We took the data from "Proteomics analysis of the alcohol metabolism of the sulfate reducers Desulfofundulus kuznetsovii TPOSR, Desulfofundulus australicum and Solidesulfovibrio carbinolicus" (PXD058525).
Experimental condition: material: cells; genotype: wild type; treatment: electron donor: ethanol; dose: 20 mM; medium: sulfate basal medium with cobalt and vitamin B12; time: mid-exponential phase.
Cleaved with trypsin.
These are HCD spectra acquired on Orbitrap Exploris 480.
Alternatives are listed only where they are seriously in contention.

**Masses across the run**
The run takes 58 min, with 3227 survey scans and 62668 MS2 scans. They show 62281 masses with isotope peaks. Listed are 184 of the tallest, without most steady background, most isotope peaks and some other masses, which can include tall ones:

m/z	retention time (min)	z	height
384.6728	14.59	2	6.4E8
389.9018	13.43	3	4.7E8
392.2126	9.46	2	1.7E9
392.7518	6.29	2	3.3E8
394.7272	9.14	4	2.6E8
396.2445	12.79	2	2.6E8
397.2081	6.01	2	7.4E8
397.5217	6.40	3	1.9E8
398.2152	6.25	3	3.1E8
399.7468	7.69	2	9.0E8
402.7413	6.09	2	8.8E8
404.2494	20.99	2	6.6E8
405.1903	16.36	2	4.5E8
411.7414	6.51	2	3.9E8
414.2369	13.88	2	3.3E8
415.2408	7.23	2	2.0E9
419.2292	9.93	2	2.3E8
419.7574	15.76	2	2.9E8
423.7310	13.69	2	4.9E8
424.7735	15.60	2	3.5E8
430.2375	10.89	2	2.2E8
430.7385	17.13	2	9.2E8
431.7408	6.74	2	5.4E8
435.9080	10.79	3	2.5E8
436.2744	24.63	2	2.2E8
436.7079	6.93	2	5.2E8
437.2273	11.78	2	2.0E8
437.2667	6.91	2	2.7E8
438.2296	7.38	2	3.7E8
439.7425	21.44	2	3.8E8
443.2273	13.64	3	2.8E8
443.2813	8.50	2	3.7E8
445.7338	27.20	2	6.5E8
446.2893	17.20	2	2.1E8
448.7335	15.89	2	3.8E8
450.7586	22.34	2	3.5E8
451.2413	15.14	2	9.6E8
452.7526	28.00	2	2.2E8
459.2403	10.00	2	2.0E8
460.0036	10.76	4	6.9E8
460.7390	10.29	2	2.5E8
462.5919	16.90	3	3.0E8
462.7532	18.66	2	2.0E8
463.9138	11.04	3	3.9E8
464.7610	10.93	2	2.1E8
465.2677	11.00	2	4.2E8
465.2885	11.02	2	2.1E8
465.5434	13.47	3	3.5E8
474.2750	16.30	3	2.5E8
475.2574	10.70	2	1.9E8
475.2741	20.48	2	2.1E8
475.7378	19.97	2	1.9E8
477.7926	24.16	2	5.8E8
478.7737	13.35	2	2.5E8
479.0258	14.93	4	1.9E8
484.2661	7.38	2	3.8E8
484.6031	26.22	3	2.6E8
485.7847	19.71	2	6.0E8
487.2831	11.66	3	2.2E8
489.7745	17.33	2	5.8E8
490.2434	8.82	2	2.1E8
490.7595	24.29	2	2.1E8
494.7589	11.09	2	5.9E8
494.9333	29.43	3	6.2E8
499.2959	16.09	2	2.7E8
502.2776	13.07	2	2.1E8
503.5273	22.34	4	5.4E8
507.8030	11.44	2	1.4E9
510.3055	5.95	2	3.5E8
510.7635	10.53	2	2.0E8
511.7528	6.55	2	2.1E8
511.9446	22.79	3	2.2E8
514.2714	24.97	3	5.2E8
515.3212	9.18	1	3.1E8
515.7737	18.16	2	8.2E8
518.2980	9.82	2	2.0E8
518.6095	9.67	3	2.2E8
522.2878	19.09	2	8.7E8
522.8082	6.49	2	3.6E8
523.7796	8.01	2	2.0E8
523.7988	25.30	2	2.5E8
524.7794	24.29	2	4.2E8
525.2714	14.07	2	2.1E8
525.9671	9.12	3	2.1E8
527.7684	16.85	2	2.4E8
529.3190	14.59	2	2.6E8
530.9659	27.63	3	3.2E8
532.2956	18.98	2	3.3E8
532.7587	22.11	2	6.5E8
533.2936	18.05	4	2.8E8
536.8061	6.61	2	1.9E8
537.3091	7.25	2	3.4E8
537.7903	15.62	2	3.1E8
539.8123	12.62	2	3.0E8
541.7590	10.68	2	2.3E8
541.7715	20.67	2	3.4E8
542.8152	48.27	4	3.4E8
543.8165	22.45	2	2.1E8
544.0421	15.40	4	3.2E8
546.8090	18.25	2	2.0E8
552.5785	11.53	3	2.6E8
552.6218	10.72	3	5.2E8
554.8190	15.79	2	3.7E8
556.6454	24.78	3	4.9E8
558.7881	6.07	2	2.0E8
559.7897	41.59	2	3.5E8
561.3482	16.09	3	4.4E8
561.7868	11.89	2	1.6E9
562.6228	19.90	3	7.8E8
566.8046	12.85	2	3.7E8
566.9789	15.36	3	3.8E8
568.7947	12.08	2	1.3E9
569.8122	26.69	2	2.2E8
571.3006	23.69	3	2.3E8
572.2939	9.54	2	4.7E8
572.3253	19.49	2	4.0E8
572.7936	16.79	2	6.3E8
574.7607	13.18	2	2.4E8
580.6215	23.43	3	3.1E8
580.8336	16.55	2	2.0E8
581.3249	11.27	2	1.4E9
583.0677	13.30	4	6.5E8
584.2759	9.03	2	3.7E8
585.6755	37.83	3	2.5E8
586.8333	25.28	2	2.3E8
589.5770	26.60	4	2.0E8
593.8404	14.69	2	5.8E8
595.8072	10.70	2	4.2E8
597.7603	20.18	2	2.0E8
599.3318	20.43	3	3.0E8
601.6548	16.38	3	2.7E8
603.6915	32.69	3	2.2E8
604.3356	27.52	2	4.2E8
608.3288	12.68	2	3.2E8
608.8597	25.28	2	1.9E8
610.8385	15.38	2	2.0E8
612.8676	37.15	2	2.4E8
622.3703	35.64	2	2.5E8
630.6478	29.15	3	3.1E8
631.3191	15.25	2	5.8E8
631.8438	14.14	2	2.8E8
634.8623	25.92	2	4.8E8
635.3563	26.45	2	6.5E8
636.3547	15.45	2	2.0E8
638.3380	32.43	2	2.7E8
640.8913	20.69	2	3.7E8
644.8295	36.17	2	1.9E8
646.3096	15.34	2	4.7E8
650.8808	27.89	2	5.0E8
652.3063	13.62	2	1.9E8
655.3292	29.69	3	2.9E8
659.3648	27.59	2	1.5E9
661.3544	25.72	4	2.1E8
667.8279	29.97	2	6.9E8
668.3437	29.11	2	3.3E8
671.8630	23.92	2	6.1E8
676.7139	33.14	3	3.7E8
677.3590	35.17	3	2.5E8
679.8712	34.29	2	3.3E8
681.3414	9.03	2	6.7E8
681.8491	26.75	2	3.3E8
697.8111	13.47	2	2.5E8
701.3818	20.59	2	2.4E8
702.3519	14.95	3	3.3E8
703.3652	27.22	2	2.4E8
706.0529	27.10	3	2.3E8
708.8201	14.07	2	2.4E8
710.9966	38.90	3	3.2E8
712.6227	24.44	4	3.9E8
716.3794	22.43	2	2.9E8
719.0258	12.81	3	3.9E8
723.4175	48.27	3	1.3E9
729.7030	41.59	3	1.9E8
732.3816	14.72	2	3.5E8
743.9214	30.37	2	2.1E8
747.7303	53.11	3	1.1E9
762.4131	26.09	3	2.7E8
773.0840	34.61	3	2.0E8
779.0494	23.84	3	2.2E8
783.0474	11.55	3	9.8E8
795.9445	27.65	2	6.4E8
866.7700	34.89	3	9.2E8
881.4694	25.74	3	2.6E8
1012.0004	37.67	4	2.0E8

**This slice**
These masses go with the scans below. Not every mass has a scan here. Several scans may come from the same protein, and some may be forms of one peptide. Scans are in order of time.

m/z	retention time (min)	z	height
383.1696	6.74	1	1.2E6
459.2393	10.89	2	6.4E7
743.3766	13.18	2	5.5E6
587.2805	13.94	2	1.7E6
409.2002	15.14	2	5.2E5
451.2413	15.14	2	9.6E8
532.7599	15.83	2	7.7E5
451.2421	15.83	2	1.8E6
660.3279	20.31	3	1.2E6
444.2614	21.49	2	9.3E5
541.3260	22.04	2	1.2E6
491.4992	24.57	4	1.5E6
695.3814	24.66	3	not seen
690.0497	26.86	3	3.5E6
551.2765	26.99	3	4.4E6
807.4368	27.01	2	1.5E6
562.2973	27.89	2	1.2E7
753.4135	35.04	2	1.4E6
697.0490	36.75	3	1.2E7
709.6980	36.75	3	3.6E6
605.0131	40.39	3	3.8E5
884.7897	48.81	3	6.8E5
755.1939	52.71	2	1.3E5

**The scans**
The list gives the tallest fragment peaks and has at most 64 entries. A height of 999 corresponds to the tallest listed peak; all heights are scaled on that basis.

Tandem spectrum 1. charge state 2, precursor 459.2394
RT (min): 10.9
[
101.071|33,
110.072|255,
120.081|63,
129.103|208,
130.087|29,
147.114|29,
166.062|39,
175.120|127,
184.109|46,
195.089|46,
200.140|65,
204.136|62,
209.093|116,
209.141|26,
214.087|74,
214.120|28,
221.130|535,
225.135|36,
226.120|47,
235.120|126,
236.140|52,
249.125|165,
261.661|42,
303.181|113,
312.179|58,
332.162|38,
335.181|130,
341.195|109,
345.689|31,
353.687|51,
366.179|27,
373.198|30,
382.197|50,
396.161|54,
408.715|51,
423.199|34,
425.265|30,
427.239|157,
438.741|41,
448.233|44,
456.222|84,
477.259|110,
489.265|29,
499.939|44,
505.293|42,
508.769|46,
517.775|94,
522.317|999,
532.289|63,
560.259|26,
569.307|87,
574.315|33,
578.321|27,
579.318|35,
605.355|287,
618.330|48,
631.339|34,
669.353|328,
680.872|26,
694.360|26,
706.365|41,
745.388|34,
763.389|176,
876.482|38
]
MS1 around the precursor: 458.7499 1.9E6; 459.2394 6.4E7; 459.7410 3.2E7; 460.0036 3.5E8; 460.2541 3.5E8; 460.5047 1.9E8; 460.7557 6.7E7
Interpreted peaks: {"y1 +R": 175.120, "y2 +H": 312.179, "y3 +I": 425.265, "y4 +P": 522.317, "y4(2+)": 261.661, "y5 +M(ox)": 669.353, "y5(2+)": 335.181, "y6(2+) +F": 408.715, "b2 +TF": 249.125, "b3 +M(ox)": 396.161, "y4-NH3": 505.293, "y5-CH4SO": 605.355, "y5-CH4SO(2+)": 303.181, "b3-CH4SO": 332.162, "a2": 221.130, "parent-CH4SO(2+)": 427.239, "imm H": 110.072, "imm F": 120.081}
Peptide call: TFM(ox)PIHR 99%
Protein: ATP synthase subunit beta (atpD, A0A4P6I4U9, Solidesulfovibrio carbinolicus)
Further peaks fit a co-eluting peptide: NKPHVNIGTIGHIDHGK (4+, m/z 460.00): y1 147.114, y2 204.136, y3 341.195, y4 456.222, b4 477.259, y5 569.307, y6 706.365, y7 763.389

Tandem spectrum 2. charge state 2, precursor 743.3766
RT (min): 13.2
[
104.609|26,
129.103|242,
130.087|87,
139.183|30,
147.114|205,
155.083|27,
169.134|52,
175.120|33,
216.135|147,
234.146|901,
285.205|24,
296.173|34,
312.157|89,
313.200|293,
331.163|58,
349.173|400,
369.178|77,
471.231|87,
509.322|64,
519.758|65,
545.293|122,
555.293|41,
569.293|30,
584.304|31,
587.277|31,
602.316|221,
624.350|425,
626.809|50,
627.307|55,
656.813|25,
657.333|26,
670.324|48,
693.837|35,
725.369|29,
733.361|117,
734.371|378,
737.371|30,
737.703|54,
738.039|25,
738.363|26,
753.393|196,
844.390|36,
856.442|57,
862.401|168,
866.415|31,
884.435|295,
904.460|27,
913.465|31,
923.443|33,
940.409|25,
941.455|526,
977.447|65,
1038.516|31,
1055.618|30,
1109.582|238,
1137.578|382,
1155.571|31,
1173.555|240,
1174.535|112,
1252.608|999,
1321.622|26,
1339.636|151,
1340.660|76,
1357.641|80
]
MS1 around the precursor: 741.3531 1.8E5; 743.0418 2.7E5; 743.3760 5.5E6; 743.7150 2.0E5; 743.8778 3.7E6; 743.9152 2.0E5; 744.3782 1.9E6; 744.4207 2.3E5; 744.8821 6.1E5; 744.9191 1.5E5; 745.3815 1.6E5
Interpreted peaks: {"y1 +K": 147.114, "y2 +S": 234.146, "y3 +D": 349.173, "y5 +PV": 545.293, "y6 +G": 602.316, "y7 +M": 733.361, "y8 +E": 862.401, "y11 +PVD": 1173.555, "y11(2+)": 587.277, "y13(2+) +GR": 693.837, "b3 +VGR": 313.200, "b5 +PV": 509.322, "b6 +D": 624.350, "b7 +E": 753.393, "b8 +M": 884.435, "b9 +G": 941.455, "b9(2+)": 471.231, "b10 +P": 1038.516, "b10(2+)": 519.758, "b11 +V": 1137.578, "b11(2+)": 569.293, "b12 +D": 1252.608, "b12(2+)": 626.809, "b13 +S": 1339.636, "b13(2+)": 670.324, "y1-NH3": 130.087, "y2-H2O": 216.135, "y3-H2O": 331.163, "y6-H2O": 584.304, "y8-H2O": 844.390, "y12-NH3(2+)": 656.813, "b3-NH3": 296.173, "b8-H2O": 866.415, "b9-H2O": 923.443, "b13-H2O": 1321.622, "a2": 129.103, "a3": 285.205, "a8": 856.442, "a9": 913.465, "a11": 1109.582, "parent-H2O(2+)": 734.371, "int. GP": 155.083, "int. PVD": 312.157, "int. GPVD": 369.178, "b12(2+) isotope": 627.307}
Peptide call: VGRPVDEMGPVDSK 99%
Protein: ATP synthase subunit beta (atpD, A0A4P6I4U9, Solidesulfovibrio carbinolicus)

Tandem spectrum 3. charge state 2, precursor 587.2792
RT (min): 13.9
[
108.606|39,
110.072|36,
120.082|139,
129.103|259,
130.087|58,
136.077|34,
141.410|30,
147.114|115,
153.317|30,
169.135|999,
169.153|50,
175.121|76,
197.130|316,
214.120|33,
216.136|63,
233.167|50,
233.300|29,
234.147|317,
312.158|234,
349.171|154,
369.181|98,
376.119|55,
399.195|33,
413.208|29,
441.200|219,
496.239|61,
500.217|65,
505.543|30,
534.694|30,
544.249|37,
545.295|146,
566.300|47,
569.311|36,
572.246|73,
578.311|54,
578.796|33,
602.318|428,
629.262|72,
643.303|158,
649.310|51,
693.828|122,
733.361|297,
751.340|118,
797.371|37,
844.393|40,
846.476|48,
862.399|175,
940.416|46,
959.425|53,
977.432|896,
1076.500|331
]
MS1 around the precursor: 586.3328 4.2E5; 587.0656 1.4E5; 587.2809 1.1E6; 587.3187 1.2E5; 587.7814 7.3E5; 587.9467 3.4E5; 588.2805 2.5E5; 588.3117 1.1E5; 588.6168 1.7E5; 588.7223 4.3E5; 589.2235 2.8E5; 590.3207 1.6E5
Relative to scan 2, this peptide measures about 312.19 Da lighter. Shared peaks include scan 2's y1, y2, y3, y5, y6, y7 and y8. Shifted by that mass: scan 2's b5 to 197.130 (b2 here), b6 to 312.158 (b3 here), b7 to 441.200 (b4 here), b8 to 572.246 (b5 here), b9 to 629.262 (b6 here).
Interpreted peaks: {"y1 +K": 147.114, "y2 +S": 234.147, "y3 +D": 349.171, "y5 +PV": 545.295, "y6 +G": 602.318, "y7 +M": 733.361, "y8 +E": 862.399, "y9 +D": 977.432, "y10 +V": 1076.500, "b2 +PV": 197.130, "b3 +D": 312.158, "b4 +E": 441.200, "b5 +M": 572.246, "b6 +G": 629.262, "b9 +PVD": 940.416, "y1-H2O": 129.103, "y1-NH3": 130.087, "y2-H2O": 216.136, "y8-H2O": 844.393, "y9-H2O": 959.425, "a2": 169.135, "a4": 413.208, "a5": 544.249, "int. GPVD": 369.181, "int. DEM": 376.119}
Peptide call: PVDEMGPVDSK 99%
Protein: ATP synthase subunit beta (atpD, A0A4P6I4U9, Solidesulfovibrio carbinolicus)

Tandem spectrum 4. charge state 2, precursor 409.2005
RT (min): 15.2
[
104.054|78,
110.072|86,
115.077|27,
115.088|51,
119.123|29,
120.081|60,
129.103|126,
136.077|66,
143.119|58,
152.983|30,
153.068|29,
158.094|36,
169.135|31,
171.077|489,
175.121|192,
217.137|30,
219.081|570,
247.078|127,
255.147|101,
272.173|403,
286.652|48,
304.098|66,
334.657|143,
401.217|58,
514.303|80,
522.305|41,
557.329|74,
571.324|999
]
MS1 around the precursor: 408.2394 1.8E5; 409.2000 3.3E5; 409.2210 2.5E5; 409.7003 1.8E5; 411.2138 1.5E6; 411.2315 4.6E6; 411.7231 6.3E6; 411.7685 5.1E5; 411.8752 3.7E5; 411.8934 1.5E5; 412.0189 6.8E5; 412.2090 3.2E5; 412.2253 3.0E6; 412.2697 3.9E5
Interpreted peaks: {"y1 +R": 175.121, "y2 +P": 272.173, "y3 +E": 401.217, "y4 +L": 514.303, "y5 +G": 571.324, "b2 +DM": 247.078, "b3 +G": 304.098, "y1-NH3": 158.094, "y2-NH3": 255.147, "a2": 219.081, "imm M": 104.054}
Peptide call: DMGLEPR 99%
Protein: Diaminopimelate decarboxylase (C3Y92_10165, A0A4P6HNF5, Solidesulfovibrio carbinolicus)

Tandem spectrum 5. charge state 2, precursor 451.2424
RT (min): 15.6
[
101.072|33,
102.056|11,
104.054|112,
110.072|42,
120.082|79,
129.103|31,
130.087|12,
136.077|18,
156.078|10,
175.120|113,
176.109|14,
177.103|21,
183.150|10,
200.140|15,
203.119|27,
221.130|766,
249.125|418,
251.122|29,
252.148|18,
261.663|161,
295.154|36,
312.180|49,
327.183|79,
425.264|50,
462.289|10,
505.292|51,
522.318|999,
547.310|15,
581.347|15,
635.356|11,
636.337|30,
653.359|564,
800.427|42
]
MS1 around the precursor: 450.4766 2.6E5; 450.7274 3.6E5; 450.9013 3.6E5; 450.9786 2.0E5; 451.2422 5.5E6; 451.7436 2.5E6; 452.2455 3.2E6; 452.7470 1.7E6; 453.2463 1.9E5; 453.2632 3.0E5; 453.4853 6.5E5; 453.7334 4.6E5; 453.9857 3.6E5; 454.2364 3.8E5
Compared with scan 1, the neutral mass is about 15.99 Da lighter. Recurring here: scan 1's b2, y1, y2, y3, y4 and y4(2+). Moved by the same mass, divided by the ion's charge: that scan's y5 to 653.359, y5(2+) to 327.183.
Interpreted peaks: {"y1 +R": 175.120, "y2 +H": 312.180, "y3 +I": 425.264, "y4 +P": 522.318, "y4(2+)": 261.663, "y5 +M": 653.359, "y5(2+)": 327.183, "y6 +F": 800.427, "b2 +TF": 249.125, "y2-NH3": 295.154, "y4-NH3": 505.292, "y5-NH3": 636.337, "a2": 221.130, "imm M": 104.054, "imm H": 110.072, "imm F": 120.082}
Peptide call: TFMPIHR 99%
Protein: ATP synthase subunit beta (atpD, A0A4P6I4U9, Solidesulfovibrio carbinolicus)

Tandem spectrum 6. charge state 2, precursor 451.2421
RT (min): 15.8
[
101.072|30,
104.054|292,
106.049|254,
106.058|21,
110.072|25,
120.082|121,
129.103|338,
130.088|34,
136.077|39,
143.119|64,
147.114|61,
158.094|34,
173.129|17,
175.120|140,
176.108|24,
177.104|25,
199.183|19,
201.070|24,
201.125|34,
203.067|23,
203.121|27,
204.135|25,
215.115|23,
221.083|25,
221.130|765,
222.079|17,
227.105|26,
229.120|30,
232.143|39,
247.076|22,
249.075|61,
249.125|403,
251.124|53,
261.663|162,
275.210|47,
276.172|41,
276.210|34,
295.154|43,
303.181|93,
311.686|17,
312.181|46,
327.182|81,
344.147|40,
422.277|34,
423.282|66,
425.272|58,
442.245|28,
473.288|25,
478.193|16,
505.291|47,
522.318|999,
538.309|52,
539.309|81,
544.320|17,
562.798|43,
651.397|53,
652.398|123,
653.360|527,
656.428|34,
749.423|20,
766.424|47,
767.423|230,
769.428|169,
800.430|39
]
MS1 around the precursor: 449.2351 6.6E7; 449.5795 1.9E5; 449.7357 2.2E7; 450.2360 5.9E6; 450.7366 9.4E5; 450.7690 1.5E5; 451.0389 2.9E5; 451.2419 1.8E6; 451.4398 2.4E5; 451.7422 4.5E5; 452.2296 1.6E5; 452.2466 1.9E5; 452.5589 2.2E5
The same precursor as scan 5 and at about the same time. The peaks in common include that scan's b2, y1, y2, y4, y4(2+), y5, y5(2+) and y6.
Interpreted peaks: {"y1 +R": 175.120, "y2 +H": 312.181, "y4 +PI": 522.318, "y4(2+)": 261.663, "y5 +M": 653.360, "y5(2+)": 327.182, "y6 +F": 800.430, "b2 +TF": 249.125, "y1-NH3": 158.094, "y2-NH3": 295.154, "y4-NH3": 505.291, "a2": 221.130, "imm M": 104.054, "imm H": 110.072, "imm F": 120.082}
Peptide call: TFMPIHR 98%
Protein: ATP synthase subunit beta (atpD, A0A4P6I4U9, Solidesulfovibrio carbinolicus)

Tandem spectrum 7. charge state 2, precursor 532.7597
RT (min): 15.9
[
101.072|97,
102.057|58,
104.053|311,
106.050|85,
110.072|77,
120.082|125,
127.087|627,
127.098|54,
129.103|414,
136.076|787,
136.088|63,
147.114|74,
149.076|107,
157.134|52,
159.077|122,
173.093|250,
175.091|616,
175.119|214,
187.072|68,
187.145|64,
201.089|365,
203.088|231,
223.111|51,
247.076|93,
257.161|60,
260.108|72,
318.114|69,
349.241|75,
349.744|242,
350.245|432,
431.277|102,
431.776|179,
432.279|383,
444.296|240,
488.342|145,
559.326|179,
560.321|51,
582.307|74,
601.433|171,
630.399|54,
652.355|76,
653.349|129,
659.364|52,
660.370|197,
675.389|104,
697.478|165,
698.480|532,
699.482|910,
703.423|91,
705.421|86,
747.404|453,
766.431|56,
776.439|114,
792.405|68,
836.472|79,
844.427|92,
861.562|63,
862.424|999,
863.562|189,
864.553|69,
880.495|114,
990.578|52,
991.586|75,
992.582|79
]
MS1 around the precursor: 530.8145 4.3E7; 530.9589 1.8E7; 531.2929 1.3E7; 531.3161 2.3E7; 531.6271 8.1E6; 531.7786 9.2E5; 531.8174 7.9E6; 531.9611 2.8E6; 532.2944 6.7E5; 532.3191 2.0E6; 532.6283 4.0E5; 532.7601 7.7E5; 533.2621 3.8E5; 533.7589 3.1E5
Interpreted peaks: {"y1 +R": 175.119, "y4 +GLV": 444.296, "y5 +D": 559.326, "y6 +T": 660.370, "y7 +S": 747.404, "y8 +D": 862.424, "b2 +AM": 203.088, "b3 +D": 318.114, "y2-NH3": 257.161, "y8-H2O": 844.427, "a2": 175.091, "imm M": 104.053}
Peptide call: AMDSTDGLVR 99%
Protein: ATP synthase subunit beta (atpD, A0A4P6I4U9, Solidesulfovibrio carbinolicus)

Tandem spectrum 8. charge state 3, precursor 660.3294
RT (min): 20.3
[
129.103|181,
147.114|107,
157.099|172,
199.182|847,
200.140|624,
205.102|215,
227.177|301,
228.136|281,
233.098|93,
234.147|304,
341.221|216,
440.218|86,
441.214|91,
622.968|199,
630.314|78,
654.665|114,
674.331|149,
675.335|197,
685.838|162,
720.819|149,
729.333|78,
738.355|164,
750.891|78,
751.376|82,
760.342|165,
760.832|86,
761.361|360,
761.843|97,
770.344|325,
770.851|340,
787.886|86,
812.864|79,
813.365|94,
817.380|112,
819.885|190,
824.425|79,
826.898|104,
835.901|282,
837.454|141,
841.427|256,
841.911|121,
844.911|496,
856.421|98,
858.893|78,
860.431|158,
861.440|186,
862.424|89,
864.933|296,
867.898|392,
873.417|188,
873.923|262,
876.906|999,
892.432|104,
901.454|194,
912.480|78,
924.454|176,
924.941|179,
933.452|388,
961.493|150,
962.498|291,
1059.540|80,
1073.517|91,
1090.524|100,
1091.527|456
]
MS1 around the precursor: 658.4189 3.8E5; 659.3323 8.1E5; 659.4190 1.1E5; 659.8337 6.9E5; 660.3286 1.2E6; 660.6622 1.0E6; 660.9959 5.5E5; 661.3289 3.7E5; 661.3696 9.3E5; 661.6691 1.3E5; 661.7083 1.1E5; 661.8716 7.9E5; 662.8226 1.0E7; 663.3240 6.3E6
Interpreted peaks: {"y1 +K": 147.114, "y2 +S": 234.147, "y13(2+)": 720.819, "y14(2+) +V": 770.344, "y15(2+) +V": 819.885, "y16(2+) +N": 876.906, "y17(2+) +L": 933.452, "b2 +IL": 227.177, "b3 +N": 341.221, "b16(2+)": 873.417, "y1-H2O": 129.103, "y14-CH4SO(2+)": 738.355, "y14-NH3(2+)": 761.843, "y15-CH4SO(2+)": 787.886, "y16-CH4SO(2+)": 844.911, "y16-H2O(2+)": 867.898, "y17-CH4SO(2+)": 901.454, "y17-NH3(2+)": 924.941, "a2": 199.182, "y14(2+) isotope": 770.851, "b16(2+) isotope": 873.923}
Peptide call: ILNVVGRPVDEM(ox)GPVDSK plus a calcium ion in place of two protons (+37.947 Da), site not determined 35%
Protein: ATP synthase subunit beta (atpD, A0A4P6I4U9, Solidesulfovibrio carbinolicus), if the peptide is right

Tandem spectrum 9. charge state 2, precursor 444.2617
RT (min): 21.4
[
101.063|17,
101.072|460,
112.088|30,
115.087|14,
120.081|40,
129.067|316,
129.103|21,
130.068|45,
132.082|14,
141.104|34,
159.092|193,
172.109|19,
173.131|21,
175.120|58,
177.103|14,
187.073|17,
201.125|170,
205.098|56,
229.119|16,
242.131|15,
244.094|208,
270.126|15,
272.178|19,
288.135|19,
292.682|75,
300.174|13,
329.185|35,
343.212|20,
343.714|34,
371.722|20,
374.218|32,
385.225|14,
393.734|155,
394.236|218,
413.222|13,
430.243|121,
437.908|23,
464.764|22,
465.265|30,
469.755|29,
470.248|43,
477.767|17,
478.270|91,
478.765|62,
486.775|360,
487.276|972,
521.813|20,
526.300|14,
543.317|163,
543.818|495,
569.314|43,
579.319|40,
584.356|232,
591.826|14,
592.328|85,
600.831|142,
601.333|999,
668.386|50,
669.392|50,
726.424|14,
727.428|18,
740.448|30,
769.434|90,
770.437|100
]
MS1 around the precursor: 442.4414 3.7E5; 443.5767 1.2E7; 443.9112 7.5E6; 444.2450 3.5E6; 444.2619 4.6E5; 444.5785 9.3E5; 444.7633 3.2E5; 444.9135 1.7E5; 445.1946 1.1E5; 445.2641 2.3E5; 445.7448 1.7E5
Interpreted peaks: {"y1 +R": 175.120, "y3 +AQ": 374.218, "y5 +PL": 584.356, "y5(2+)": 292.682, "y7 +GV": 740.448, "b2 +FG": 205.098, "a2": 177.103, "imm Q": 101.072, "imm R-NH3": 112.088, "imm F": 120.081}
Peptide call: FGVPLAQR 40%
Protein: Diaminopimelate decarboxylase (C3Y92_10165, A0A4P6HNF5, Solidesulfovibrio carbinolicus), if the peptide is right

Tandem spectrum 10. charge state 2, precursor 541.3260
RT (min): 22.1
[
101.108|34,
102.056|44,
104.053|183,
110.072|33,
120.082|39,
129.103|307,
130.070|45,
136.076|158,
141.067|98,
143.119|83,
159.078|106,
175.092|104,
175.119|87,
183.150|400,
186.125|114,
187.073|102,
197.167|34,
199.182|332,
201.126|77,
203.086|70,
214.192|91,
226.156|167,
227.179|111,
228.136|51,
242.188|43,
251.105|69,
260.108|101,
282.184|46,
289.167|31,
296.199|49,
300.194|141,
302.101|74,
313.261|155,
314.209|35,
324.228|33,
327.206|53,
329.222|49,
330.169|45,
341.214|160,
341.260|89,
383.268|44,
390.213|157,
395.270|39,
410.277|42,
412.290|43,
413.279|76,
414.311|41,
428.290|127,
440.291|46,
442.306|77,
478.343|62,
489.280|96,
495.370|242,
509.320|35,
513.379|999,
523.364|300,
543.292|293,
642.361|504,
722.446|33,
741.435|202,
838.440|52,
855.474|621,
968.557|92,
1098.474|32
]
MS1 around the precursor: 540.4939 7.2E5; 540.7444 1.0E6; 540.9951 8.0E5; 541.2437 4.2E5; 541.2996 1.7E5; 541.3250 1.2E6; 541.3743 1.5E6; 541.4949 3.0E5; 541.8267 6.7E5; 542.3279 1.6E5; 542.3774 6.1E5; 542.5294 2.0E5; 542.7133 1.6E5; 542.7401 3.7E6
Interpreted peaks: {"y3 +PVD": 330.169, "y5 +GR": 543.292, "y6 +V": 642.361, "y7 +V": 741.435, "y8 +N": 855.474, "y9 +L": 968.557, "b2 +IL": 227.179, "b4 +NV": 440.291, "y8-NH3": 838.440, "a2": 199.182, "int. LNV": 327.206}
Peptide call: ILNVVGRPVD 99%
Protein: ATP synthase subunit beta (atpD, A0A4P6I4U9, Solidesulfovibrio carbinolicus)

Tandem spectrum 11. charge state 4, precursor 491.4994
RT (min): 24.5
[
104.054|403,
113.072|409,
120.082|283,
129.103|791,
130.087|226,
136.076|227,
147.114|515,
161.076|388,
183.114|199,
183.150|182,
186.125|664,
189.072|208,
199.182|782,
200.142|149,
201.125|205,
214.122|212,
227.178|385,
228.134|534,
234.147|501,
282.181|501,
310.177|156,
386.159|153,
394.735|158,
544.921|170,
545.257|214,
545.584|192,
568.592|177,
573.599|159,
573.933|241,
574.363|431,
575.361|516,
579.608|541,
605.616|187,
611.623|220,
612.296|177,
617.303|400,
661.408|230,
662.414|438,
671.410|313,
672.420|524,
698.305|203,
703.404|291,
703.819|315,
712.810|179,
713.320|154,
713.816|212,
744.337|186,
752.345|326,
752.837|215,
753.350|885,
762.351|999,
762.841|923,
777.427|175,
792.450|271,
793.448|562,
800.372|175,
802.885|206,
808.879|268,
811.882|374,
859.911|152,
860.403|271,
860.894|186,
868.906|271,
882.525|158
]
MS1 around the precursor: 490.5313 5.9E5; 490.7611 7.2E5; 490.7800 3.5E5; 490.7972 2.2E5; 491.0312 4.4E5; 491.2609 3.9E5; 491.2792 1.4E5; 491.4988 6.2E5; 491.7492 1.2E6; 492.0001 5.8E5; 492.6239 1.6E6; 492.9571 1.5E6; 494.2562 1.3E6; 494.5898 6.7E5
Interpreted peaks: {"y1 +K": 147.114, "y2 +S": 234.147, "y7(2+)": 386.159, "y13(2+)": 712.810, "y14(2+) +V": 762.351, "y15(2+) +V": 811.882, "y16(2+) +N": 868.906, "y16(3+)": 579.608, "y17(3+) +L": 617.303, "b2 +IL": 227.178, "y1-H2O": 129.103, "y1-NH3": 130.087, "y13-H2O(2+)": 703.819, "y14-H2O(2+)": 753.350, "y15-H2O(2+)": 802.885, "y16-H2O(2+)": 859.911, "y16-NH3(2+)": 860.403, "a2": 199.182, "imm M": 104.054}
Peptide call: ILNVVGRPVDEMGPVDSK plus a calcium ion in place of two protons (+37.947 Da), site not determined 40%
Protein: ATP synthase subunit beta (atpD, A0A4P6I4U9, Solidesulfovibrio carbinolicus), if the peptide is right

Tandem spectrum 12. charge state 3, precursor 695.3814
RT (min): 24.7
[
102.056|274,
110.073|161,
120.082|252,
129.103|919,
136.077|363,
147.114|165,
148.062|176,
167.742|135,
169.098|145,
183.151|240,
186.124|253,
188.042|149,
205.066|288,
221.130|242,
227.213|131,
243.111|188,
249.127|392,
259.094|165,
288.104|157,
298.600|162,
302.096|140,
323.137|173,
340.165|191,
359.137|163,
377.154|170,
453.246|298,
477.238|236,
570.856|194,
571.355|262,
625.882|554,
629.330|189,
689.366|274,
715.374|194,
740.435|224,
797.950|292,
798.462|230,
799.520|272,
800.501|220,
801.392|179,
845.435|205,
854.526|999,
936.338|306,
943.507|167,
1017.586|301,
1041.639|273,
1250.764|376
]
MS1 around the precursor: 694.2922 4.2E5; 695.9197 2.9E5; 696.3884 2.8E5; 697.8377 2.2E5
Interpreted peaks: {"y9": 854.526, "y13": 1250.764, "y13(2+)": 625.882, "y16(2+) +TGA": 740.435, "y17(2+) +D": 797.950, "b2 +GM(ox)": 205.066, "b4 +TA": 377.154, "b3-H2O": 288.104, "b4-H2O": 359.137, "parent-H2O(3+)": 689.366}
Peptide call: GM(ox)TAIDTGAPISVPVGKGALGR 90%
Protein: ATP synthase subunit beta (atpD, A0A4P6I4U9, Solidesulfovibrio carbinolicus)

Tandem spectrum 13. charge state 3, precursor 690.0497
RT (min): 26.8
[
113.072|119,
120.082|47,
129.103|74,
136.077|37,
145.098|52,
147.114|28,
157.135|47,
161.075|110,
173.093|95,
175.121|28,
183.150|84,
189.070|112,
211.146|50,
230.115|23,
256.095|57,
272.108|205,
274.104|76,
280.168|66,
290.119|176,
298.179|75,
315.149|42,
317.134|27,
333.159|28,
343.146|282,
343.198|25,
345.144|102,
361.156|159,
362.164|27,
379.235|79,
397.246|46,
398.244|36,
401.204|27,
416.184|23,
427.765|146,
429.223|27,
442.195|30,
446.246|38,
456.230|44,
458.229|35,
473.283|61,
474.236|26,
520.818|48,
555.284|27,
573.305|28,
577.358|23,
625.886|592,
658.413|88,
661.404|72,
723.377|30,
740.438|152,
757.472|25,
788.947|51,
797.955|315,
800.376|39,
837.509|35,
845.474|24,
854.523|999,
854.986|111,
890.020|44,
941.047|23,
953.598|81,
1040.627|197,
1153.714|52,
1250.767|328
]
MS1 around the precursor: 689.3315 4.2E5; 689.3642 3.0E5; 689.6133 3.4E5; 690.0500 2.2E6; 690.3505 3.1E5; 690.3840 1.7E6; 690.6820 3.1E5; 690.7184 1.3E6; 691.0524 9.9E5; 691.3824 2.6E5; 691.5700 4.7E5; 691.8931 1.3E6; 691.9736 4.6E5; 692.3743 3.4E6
Relative to scan 12, this peptide measures about 16.00 Da lighter. Recurring here: that scan's y9, y13, y13(2+), y16(2+) and y17(2+). Moved by the same mass: that scan's b2 to 189.070, b4 to 361.156.
Interpreted peaks: {"y1 +R": 175.121, "y5": 473.283, "y8 +VGK": 757.472, "y8(2+)": 379.235, "y9 +P": 854.523, "y9(2+)": 427.765, "y10 +V": 953.598, "y11 +S": 1040.627, "y11(2+)": 520.818, "y12 +I": 1153.714, "y12(2+)": 577.358, "y13 +P": 1250.767, "y13(2+)": 625.886, "y14(2+) +A": 661.404, "y16(2+) +TG": 740.438, "y17(2+) +D": 797.955, "y19(2+) +AI": 890.020, "b2 +GM": 189.070, "b3 +T": 290.119, "b4 +A": 361.156, "b5 +I": 474.236, "y9-NH3": 837.509, "y17-H2O(2+)": 788.947, "b3-H2O": 272.108, "b4-H2O": 343.146, "b5-H2O": 456.230, "a2": 161.075, "a4": 333.159, "a5": 446.246, "int. TA-CO": 145.098, "int. TA": 173.093, "int. PI-CO": 183.150, "int. PI": 211.146, "int. TGA": 230.115, "int. DTG-H2O": 256.095, "int. DTG": 274.104, "int. PIS-H2O": 280.168, "int. PIS": 298.179, "int. DTGA": 345.144, "int. PISV": 397.246, "int. TAID": 401.204}
Peptide call: GMTAIDTGAPISVPVGKGALGR 99%
Protein: ATP synthase subunit beta (atpD, A0A4P6I4U9, Solidesulfovibrio carbinolicus)

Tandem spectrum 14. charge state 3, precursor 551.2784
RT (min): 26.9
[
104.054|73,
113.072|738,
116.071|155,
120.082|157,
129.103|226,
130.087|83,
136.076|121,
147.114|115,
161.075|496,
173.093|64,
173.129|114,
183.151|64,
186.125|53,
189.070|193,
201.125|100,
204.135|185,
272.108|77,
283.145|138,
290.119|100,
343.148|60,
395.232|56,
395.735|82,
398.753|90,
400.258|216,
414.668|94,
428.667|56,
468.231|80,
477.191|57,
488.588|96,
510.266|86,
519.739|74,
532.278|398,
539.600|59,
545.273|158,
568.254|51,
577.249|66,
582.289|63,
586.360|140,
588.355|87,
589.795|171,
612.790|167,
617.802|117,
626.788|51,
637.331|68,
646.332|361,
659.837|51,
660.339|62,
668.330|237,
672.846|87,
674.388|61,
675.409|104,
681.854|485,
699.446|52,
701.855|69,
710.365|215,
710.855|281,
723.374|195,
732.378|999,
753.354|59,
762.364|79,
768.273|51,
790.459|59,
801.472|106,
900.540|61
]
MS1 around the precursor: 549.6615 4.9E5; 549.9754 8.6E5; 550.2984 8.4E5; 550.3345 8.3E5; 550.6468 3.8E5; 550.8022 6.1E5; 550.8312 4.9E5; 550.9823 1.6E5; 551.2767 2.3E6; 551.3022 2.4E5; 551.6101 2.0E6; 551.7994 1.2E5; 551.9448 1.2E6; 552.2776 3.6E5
Relative to scan 13, this peptide measures about 416.31 Da lighter. The peaks in common include that scan's b2 and b3. Shifted by that mass, divided by the ion's charge: that scan's y17(2+) to 589.795 (y12(2+) here), y19(2+) to 681.854 (y14(2+) here).
Interpreted peaks: {"y1 +K": 147.114, "y2 +G": 204.135, "y4 +PV": 400.258, "y6 +SV": 586.360, "y7 +I": 699.446, "y8(2+) +P": 398.753, "y12(2+)": 589.795, "y13(2+) +I": 646.332, "y14(2+) +A": 681.854, "y15(2+) +T": 732.378, "y15(3+)": 488.588, "b2 +GM": 189.070, "b3 +T": 290.119, "y1-H2O": 129.103, "y1-NH3": 130.087, "y2-H2O": 186.125, "y13-H2O(2+)": 637.331, "y14-H2O(2+)": 672.846, "y15-H2O(2+)": 723.374, "b3-H2O": 272.108, "b4-H2O": 343.148, "a2": 161.075, "parent-H2O(3+)": 545.273, "int. TA": 173.093, "int. IS-CO": 173.129, "int. IS": 201.125, "imm M": 104.054}
Peptide call: GMTAIDTGAPISVPVGK and a potassium ion in place of a proton (+37.956 Da), position not fixed by the fragments 90%
Protein: ATP synthase subunit beta (atpD, A0A4P6I4U9, Solidesulfovibrio carbinolicus)

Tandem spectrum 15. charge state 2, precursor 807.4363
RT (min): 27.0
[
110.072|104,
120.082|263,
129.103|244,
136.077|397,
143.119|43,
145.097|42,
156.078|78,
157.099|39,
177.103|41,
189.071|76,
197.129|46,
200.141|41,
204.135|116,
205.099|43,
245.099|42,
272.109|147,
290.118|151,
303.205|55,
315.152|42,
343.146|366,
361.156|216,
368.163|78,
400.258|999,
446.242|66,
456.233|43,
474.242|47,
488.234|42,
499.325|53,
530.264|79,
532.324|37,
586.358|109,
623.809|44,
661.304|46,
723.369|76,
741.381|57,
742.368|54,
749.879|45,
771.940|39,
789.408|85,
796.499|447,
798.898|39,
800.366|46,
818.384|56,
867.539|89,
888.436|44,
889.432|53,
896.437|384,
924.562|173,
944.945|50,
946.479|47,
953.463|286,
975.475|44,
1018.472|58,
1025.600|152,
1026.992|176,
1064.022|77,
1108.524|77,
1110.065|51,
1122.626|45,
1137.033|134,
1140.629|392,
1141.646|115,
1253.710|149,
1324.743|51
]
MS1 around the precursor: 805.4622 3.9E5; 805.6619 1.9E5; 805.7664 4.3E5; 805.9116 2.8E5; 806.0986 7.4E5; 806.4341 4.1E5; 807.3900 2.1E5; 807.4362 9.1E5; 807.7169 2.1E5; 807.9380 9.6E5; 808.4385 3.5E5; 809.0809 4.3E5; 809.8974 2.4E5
Relative to scan 14, this peptide measures about 37.96 Da lighter. Shared peaks include that scan's b2, b3, y2, y4 and y6.
Interpreted peaks: {"y2 +GK": 204.135, "y3 +V": 303.205, "y4 +P": 400.258, "y5 +V": 499.325, "y6 +S": 586.358, "y8 +PI": 796.499, "y9 +A": 867.539, "y10 +G": 924.562, "y11 +T": 1025.600, "y12 +D": 1140.629, "y13 +I": 1253.710, "y14 +A": 1324.743, "b2 +GM": 189.071, "b3 +T": 290.118, "b4 +A": 361.156, "b5 +I": 474.242, "b9": 818.384, "y1-H2O": 129.103, "y12-H2O": 1122.626, "b3-H2O": 272.109, "b4-H2O": 343.146, "b5-H2O": 456.233, "b9-H2O": 800.366, "a5": 446.242, "int. VG": 157.099, "int. VP": 197.129}
Peptide call: GMTAIDTGAPISVPVGK 99%
Protein: ATP synthase subunit beta (atpD, A0A4P6I4U9, Solidesulfovibrio carbinolicus)

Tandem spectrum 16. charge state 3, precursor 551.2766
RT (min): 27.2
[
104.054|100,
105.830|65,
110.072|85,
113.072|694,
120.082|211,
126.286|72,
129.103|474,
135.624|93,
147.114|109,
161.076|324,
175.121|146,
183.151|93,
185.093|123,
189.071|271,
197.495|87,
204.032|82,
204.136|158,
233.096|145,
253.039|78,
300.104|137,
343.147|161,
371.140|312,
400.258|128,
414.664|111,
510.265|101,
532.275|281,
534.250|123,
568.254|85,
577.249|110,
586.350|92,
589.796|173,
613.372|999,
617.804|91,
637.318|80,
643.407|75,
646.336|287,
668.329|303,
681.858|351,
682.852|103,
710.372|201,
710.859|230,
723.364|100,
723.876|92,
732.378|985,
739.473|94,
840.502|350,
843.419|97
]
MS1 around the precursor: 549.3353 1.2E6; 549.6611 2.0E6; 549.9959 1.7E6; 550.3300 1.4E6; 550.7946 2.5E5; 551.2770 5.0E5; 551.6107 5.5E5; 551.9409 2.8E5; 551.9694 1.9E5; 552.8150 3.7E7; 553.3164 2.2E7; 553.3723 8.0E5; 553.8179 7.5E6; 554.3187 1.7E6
Relative to scan 15, this peptide measures about 37.95 Da heavier. Shared peaks include that scan's b2, y2 and y4.
Interpreted peaks: {"y1 +K": 147.114, "y2 +G": 204.136, "y4 +PV": 400.258, "y12(2+)": 589.796, "y13(2+) +I": 646.336, "y14(2+) +A": 681.858, "y15(2+) +T": 732.378, "b2 +GM": 189.071, "y1-H2O": 129.103, "y15-NH3(2+)": 723.876, "b4-H2O": 343.147, "a2": 161.076, "imm M": 104.054}
Peptide call: GMTAIDTGAPISVPVGK, carrying a calcium ion in place of two protons (+37.947 Da) at an undetermined site 90%
Protein: ATP synthase subunit beta (atpD, A0A4P6I4U9, Solidesulfovibrio carbinolicus)

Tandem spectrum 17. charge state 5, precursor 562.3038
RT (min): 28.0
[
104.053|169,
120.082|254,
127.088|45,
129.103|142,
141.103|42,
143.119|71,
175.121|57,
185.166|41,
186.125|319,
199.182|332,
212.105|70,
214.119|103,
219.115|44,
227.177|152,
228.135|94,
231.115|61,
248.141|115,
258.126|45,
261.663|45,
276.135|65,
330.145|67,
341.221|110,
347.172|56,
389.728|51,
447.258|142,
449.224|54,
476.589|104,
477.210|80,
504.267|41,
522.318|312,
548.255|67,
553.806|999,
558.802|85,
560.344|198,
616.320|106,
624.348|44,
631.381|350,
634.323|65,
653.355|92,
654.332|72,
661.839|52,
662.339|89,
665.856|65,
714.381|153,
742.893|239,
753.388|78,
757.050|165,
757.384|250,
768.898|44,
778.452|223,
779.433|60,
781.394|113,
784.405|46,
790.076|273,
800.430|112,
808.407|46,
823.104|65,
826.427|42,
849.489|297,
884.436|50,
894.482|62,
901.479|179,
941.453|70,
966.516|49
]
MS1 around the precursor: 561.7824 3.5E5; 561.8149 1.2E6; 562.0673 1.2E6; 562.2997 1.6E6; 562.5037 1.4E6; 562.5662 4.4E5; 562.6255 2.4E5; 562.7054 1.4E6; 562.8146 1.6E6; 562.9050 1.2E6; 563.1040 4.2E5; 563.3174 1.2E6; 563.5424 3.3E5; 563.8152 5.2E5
Compared with scan 5, this peptide measures about 1906.01 Da heavier. Recurring here: scan 5's y1, y4, y4(2+), y5 and y6.
Interpreted peaks: {"y1 +R": 175.121, "y4 +PIH": 522.318, "y4(2+)": 261.663, "y5 +M": 653.355, "y6 +F": 800.430, "y7 +T": 901.479, "y9(2+) +SK": 558.802, "y10(2+) +D": 616.320, "y11(2+) +V": 665.856, "y12(2+) +P": 714.381, "y12(3+)": 476.589, "y13(2+) +G": 742.893, "y14(2+) +M": 808.407, "y20(3+)": 757.050, "y21(3+) +V": 790.076, "y22(3+) +V": 823.104, "b2 +IL": 227.177, "b3 +N": 341.221, "a2": 199.182, "imm M": 104.053, "imm F": 120.082, "y20(3+) isotope": 757.384}
Peptide call: ILNVVGRPVDEMGPVDSKTFMPIHR 99%
Protein: ATP synthase subunit beta (atpD, A0A4P6I4U9, Solidesulfovibrio carbinolicus)

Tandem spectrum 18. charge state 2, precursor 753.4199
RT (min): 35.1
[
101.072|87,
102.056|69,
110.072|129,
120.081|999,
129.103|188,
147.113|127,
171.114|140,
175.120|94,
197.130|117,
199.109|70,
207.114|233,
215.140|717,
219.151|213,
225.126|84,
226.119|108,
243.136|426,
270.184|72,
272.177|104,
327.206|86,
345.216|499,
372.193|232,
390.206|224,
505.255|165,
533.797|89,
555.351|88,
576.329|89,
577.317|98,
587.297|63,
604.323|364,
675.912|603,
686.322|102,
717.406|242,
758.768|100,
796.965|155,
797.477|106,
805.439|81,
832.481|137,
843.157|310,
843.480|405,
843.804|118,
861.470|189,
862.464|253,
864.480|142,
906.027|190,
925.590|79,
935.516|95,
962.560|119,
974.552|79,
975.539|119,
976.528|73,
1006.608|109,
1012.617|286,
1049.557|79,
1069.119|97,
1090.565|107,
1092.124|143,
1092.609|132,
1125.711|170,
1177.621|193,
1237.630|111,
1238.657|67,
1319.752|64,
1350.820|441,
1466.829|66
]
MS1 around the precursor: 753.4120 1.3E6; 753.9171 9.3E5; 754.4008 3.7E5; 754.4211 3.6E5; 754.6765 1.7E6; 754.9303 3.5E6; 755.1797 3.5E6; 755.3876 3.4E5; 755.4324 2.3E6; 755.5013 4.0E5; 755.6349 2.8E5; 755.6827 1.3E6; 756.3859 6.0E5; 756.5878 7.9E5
Interpreted peaks: {"y1 +R": 175.120, "y5": 577.317, "y9": 861.470, "y10 +L": 974.552, "b2 +VA": 171.114, "b3 +V": 270.184, "imm F": 120.081}
Peptide call: VAVFDLGGGLPAAYR 90%
Protein: Diaminopimelate decarboxylase (C3Y92_10165, A0A4P6HNF5, Solidesulfovibrio carbinolicus)

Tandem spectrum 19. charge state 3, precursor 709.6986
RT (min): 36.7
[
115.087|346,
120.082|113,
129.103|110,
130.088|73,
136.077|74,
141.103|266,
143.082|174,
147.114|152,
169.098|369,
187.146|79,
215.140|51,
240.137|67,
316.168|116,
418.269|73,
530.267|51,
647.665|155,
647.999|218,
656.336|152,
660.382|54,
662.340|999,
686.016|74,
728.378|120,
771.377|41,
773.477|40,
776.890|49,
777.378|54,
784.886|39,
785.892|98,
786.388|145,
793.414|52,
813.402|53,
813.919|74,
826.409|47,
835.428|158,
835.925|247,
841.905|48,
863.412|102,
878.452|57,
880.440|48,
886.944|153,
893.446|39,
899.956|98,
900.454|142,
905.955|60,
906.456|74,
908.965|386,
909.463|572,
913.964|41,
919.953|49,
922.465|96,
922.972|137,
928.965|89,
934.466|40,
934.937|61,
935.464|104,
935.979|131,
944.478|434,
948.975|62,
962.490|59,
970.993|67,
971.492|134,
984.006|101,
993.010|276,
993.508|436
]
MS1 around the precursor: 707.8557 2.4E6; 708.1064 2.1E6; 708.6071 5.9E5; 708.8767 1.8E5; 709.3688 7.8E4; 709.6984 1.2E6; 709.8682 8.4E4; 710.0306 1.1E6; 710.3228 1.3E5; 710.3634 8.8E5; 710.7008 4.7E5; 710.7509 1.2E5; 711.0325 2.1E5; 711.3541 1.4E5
Interpreted peaks: {"y1 +K": 147.114, "y4 +TGI": 418.269, "y7 +LLE": 773.477, "y14(2+)": 785.892, "y15(2+) +V": 835.428, "y16(2+) +F": 908.965, "y17(2+) +A": 944.478, "y18(2+) +P": 993.010, "y18(3+)": 662.340, "y19(3+) +A": 686.016, "b2 +AA": 143.082, "b3 +P": 240.137, "y1-H2O": 129.103, "y1-NH3": 130.088, "y14-H2O(2+)": 776.890, "y14-NH3(2+)": 777.378, "y15-H2O(2+)": 826.409, "y16-H2O(2+)": 899.956, "y16-NH3(2+)": 900.454, "y17-H2O(2+)": 935.464, "y17-NH3(2+)": 935.979, "y18-H2O(2+)": 984.006, "a2": 115.087, "int. PAF": 316.168, "imm F": 120.082, "y14(2+) isotope": 786.388, "y15(2+) isotope": 835.925, "y16(2+) isotope": 909.463, "y18(2+) isotope": 993.508}
Peptide call: AAPAFVDQSTSIQLLETGIK with a calcium ion in place of two protons (+37.947 Da); the site is not settled 40%
Protein: ATP synthase subunit beta (atpD, A0A4P6I4U9, Solidesulfovibrio carbinolicus), if the peptide is right

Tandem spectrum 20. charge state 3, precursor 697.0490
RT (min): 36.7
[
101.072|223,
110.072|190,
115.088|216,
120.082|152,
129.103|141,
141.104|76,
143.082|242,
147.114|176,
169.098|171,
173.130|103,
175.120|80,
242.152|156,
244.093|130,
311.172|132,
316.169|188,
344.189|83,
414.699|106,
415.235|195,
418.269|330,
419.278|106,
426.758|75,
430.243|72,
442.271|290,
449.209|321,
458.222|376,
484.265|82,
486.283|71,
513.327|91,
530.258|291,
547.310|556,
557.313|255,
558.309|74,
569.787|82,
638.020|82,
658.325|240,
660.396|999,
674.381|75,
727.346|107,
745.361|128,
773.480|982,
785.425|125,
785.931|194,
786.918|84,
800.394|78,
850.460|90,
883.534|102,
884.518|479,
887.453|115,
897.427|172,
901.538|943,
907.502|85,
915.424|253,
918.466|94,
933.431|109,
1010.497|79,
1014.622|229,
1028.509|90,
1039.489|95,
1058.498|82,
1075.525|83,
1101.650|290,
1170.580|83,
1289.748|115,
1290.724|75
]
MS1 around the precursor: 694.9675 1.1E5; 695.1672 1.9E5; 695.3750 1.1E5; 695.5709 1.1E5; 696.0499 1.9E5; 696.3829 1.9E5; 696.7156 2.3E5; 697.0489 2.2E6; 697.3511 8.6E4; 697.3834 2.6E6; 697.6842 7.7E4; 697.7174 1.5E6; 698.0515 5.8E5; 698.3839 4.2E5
Interpreted peaks: {"y1 +K": 147.114, "y4 +TGI": 418.269, "y5 +E": 547.310, "y6 +L": 660.396, "y7 +L": 773.480, "y8 +Q": 901.538, "y9 +I": 1014.622, "y10 +S": 1101.650, "y12 +ST": 1289.748, "b2 +AA": 143.082, "b4 +PA": 311.172, "b6 +FV": 557.313, "b8 +DQ": 800.394, "b11 +STS": 1075.525, "y1-H2O": 129.103, "y8-H2O": 883.534, "y8-NH3": 884.518, "y8-H2O(2+)": 442.271, "b11-NH3": 1058.498, "b12-H2O": 1170.580, "a2": 115.088, "int. AP-CO": 141.104, "int. AP": 169.098, "int. IQ": 242.152, "int. DQ": 244.093, "int. PAF": 316.169, "int. PAFV": 415.235, "int. PAFVDQ": 658.325, "imm Q": 101.072, "imm F": 120.082}
Peptide call: AAPAFVDQSTSIQLLETGIK 99%
Protein: ATP synthase subunit beta (atpD, A0A4P6I4U9, Solidesulfovibrio carbinolicus)

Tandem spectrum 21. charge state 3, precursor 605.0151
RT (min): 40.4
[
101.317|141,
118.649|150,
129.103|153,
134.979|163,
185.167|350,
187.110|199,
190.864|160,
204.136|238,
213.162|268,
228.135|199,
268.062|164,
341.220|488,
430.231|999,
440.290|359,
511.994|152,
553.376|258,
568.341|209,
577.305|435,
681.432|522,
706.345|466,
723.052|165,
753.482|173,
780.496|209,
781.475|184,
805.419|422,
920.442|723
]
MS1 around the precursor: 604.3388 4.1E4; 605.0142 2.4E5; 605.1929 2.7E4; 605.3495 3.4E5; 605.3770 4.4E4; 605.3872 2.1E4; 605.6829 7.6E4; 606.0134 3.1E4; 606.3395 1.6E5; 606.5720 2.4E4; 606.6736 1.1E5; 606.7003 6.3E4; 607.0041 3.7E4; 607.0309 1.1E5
Interpreted peaks: {"y2 +GK": 204.136, "y4 +PE": 430.231, "y5 +F": 577.305, "y6 +E": 706.345, "y7 +V": 805.419, "y8 +D": 920.442, "b2 +IV": 213.162, "b3 +Q": 341.220, "b4 +V": 440.290, "b5 +I": 553.376, "b7 +GA": 681.432, "b8 +V": 780.496, "y1-H2O": 129.103, "y2-NH3": 187.110, "a2": 185.167, "int. VQ": 228.135}
Peptide call: IVQVIGAVIDVEFPEGK 99%
Protein: ATP synthase subunit beta (atpD, A0A4P6I4U9, Solidesulfovibrio carbinolicus)

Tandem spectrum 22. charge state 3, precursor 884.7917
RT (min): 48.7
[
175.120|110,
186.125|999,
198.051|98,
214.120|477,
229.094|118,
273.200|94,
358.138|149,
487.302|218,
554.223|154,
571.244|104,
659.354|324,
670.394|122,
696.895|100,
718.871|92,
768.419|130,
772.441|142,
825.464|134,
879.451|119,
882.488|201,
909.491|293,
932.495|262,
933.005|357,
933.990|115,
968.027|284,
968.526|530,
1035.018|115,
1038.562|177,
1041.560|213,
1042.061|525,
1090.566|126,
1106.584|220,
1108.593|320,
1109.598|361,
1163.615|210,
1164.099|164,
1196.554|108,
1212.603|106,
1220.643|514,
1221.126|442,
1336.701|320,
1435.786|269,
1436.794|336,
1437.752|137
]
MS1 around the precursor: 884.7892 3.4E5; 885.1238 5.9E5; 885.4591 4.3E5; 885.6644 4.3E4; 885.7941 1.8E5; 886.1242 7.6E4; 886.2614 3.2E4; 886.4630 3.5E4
Interpreted peaks: {"y1 +R": 175.120, "y4 +NVV": 487.302, "y6 +GD": 659.354, "y7 +L": 772.441, "y8 +H": 909.491, "y10 +AQ": 1108.593, "y12 +EV": 1336.701, "y13 +V": 1435.786, "y17(2+)": 932.495, "y18(2+) +A": 968.027, "y19(2+) +F": 1041.560, "b2 +NV": 214.120, "b5 +NNE": 571.244, "y10-H2O": 1090.566, "b5-NH3": 554.223, "a2": 186.125, "int. NN": 229.094, "int. NNE": 358.138, "y17(2+) isotope": 933.005, "y18(2+) isotope": 968.526, "y19(2+) isotope": 1042.061, "y10 isotope": 1109.598, "y13 isotope": 1436.794}
Peptide call: NVNNEFATDLVVEVAQHLGDNVVR 99%
Protein: ATP synthase subunit beta (atpD, A0A4P6I4U9, Solidesulfovibrio carbinolicus)

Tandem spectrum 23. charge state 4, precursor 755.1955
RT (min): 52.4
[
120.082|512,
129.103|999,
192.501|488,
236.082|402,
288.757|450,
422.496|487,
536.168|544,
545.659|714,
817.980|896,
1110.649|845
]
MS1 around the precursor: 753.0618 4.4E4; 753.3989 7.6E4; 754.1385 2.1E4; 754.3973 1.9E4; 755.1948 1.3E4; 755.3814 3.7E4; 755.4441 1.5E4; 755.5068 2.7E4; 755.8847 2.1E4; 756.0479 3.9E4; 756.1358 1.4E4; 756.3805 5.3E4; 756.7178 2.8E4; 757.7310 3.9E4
Interpreted peaks: {"y10": 1110.649, "y15(2+)": 817.980, "y15(3+)": 545.659, "y1-H2O": 129.103, "imm F": 120.082}
Peptide call: IVQVIGAVIDVEFPEGKLPNILNALDIK 55%
Protein: ATP synthase subunit beta (atpD, A0A4P6I4U9, Solidesulfovibrio carbinolicus), if the peptide is right

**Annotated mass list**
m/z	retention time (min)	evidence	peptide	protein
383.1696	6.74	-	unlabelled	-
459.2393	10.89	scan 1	TFM(ox)PIHR	atpD
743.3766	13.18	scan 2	VGRPVDEMGPVDSK	atpD
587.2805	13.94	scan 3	PVDEMGPVDSK	atpD
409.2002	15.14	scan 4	DMGLEPR	Diaminopimelate decarboxylase (A0A4P6HNF5)
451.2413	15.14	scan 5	TFMPIHR	atpD
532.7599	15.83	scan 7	AMDSTDGLVR	atpD
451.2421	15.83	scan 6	TFMPIHR	atpD
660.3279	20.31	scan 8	ILNVVGRPVDEM(ox)GPVDSK plus a calcium ion in place of two protons (+37.947 Da), site not determined (only a guess)	atpD, if the peptide is right
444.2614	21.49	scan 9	FGVPLAQR (only a guess)	Diaminopimelate decarboxylase (A0A4P6HNF5), if the peptide is right
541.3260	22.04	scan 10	ILNVVGRPVD	atpD
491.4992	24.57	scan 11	ILNVVGRPVDEMGPVDSK, carrying a calcium ion in place of two protons (+37.947 Da) at an undetermined site (only a guess)	atpD, if the peptide is right
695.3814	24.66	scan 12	GM(ox)TAIDTGAPISVPVGKGALGR	atpD
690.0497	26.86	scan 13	GMTAIDTGAPISVPVGKGALGR	atpD
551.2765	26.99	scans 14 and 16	GMTAIDTGAPISVPVGK + a potassium ion in place of a proton (+37.956 Da) (site open)	atpD
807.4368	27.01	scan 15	GMTAIDTGAPISVPVGK	atpD
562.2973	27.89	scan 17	ILNVVGRPVDEMGPVDSKTFMPIHR	atpD
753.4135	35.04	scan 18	VAVFDLGGGLPAAYR	Diaminopimelate decarboxylase (A0A4P6HNF5)
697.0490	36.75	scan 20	AAPAFVDQSTSIQLLETGIK	atpD
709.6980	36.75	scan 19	AAPAFVDQSTSIQLLETGIK, carrying a calcium ion in place of two protons (+37.947 Da) at an undetermined site (only a guess)	atpD, if the peptide is right
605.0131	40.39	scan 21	IVQVIGAVIDVEFPEGK	atpD
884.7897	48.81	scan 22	NVNNEFATDLVVEVAQHLGDNVVR	atpD
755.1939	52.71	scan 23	IVQVIGAVIDVEFPEGKLPNILNALDIK (uncertain)	atpD, if the peptide is right

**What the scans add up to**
- Scans 1, 2, 3, 5, 6, 7, 10, 12, 13, 14, 15, 16, 17, 20, 21 and 22: 11 peptides of ATP synthase subunit beta (atpD, A0A4P6I4U9, Solidesulfovibrio carbinolicus). These scans cover residues 11-27, 39-62 and 65-141 of its 470 residues. Scans 8, 11, 19 and 23 may belong here too.
- Scans 4 and 18: 2 peptides of Diaminopimelate decarboxylase (C3Y92_10165, A0A4P6HNF5, Solidesulfovibrio carbinolicus). These scans cover residues 128-134 and 220-234 of its 417 residues. Scan 9 may belong here too.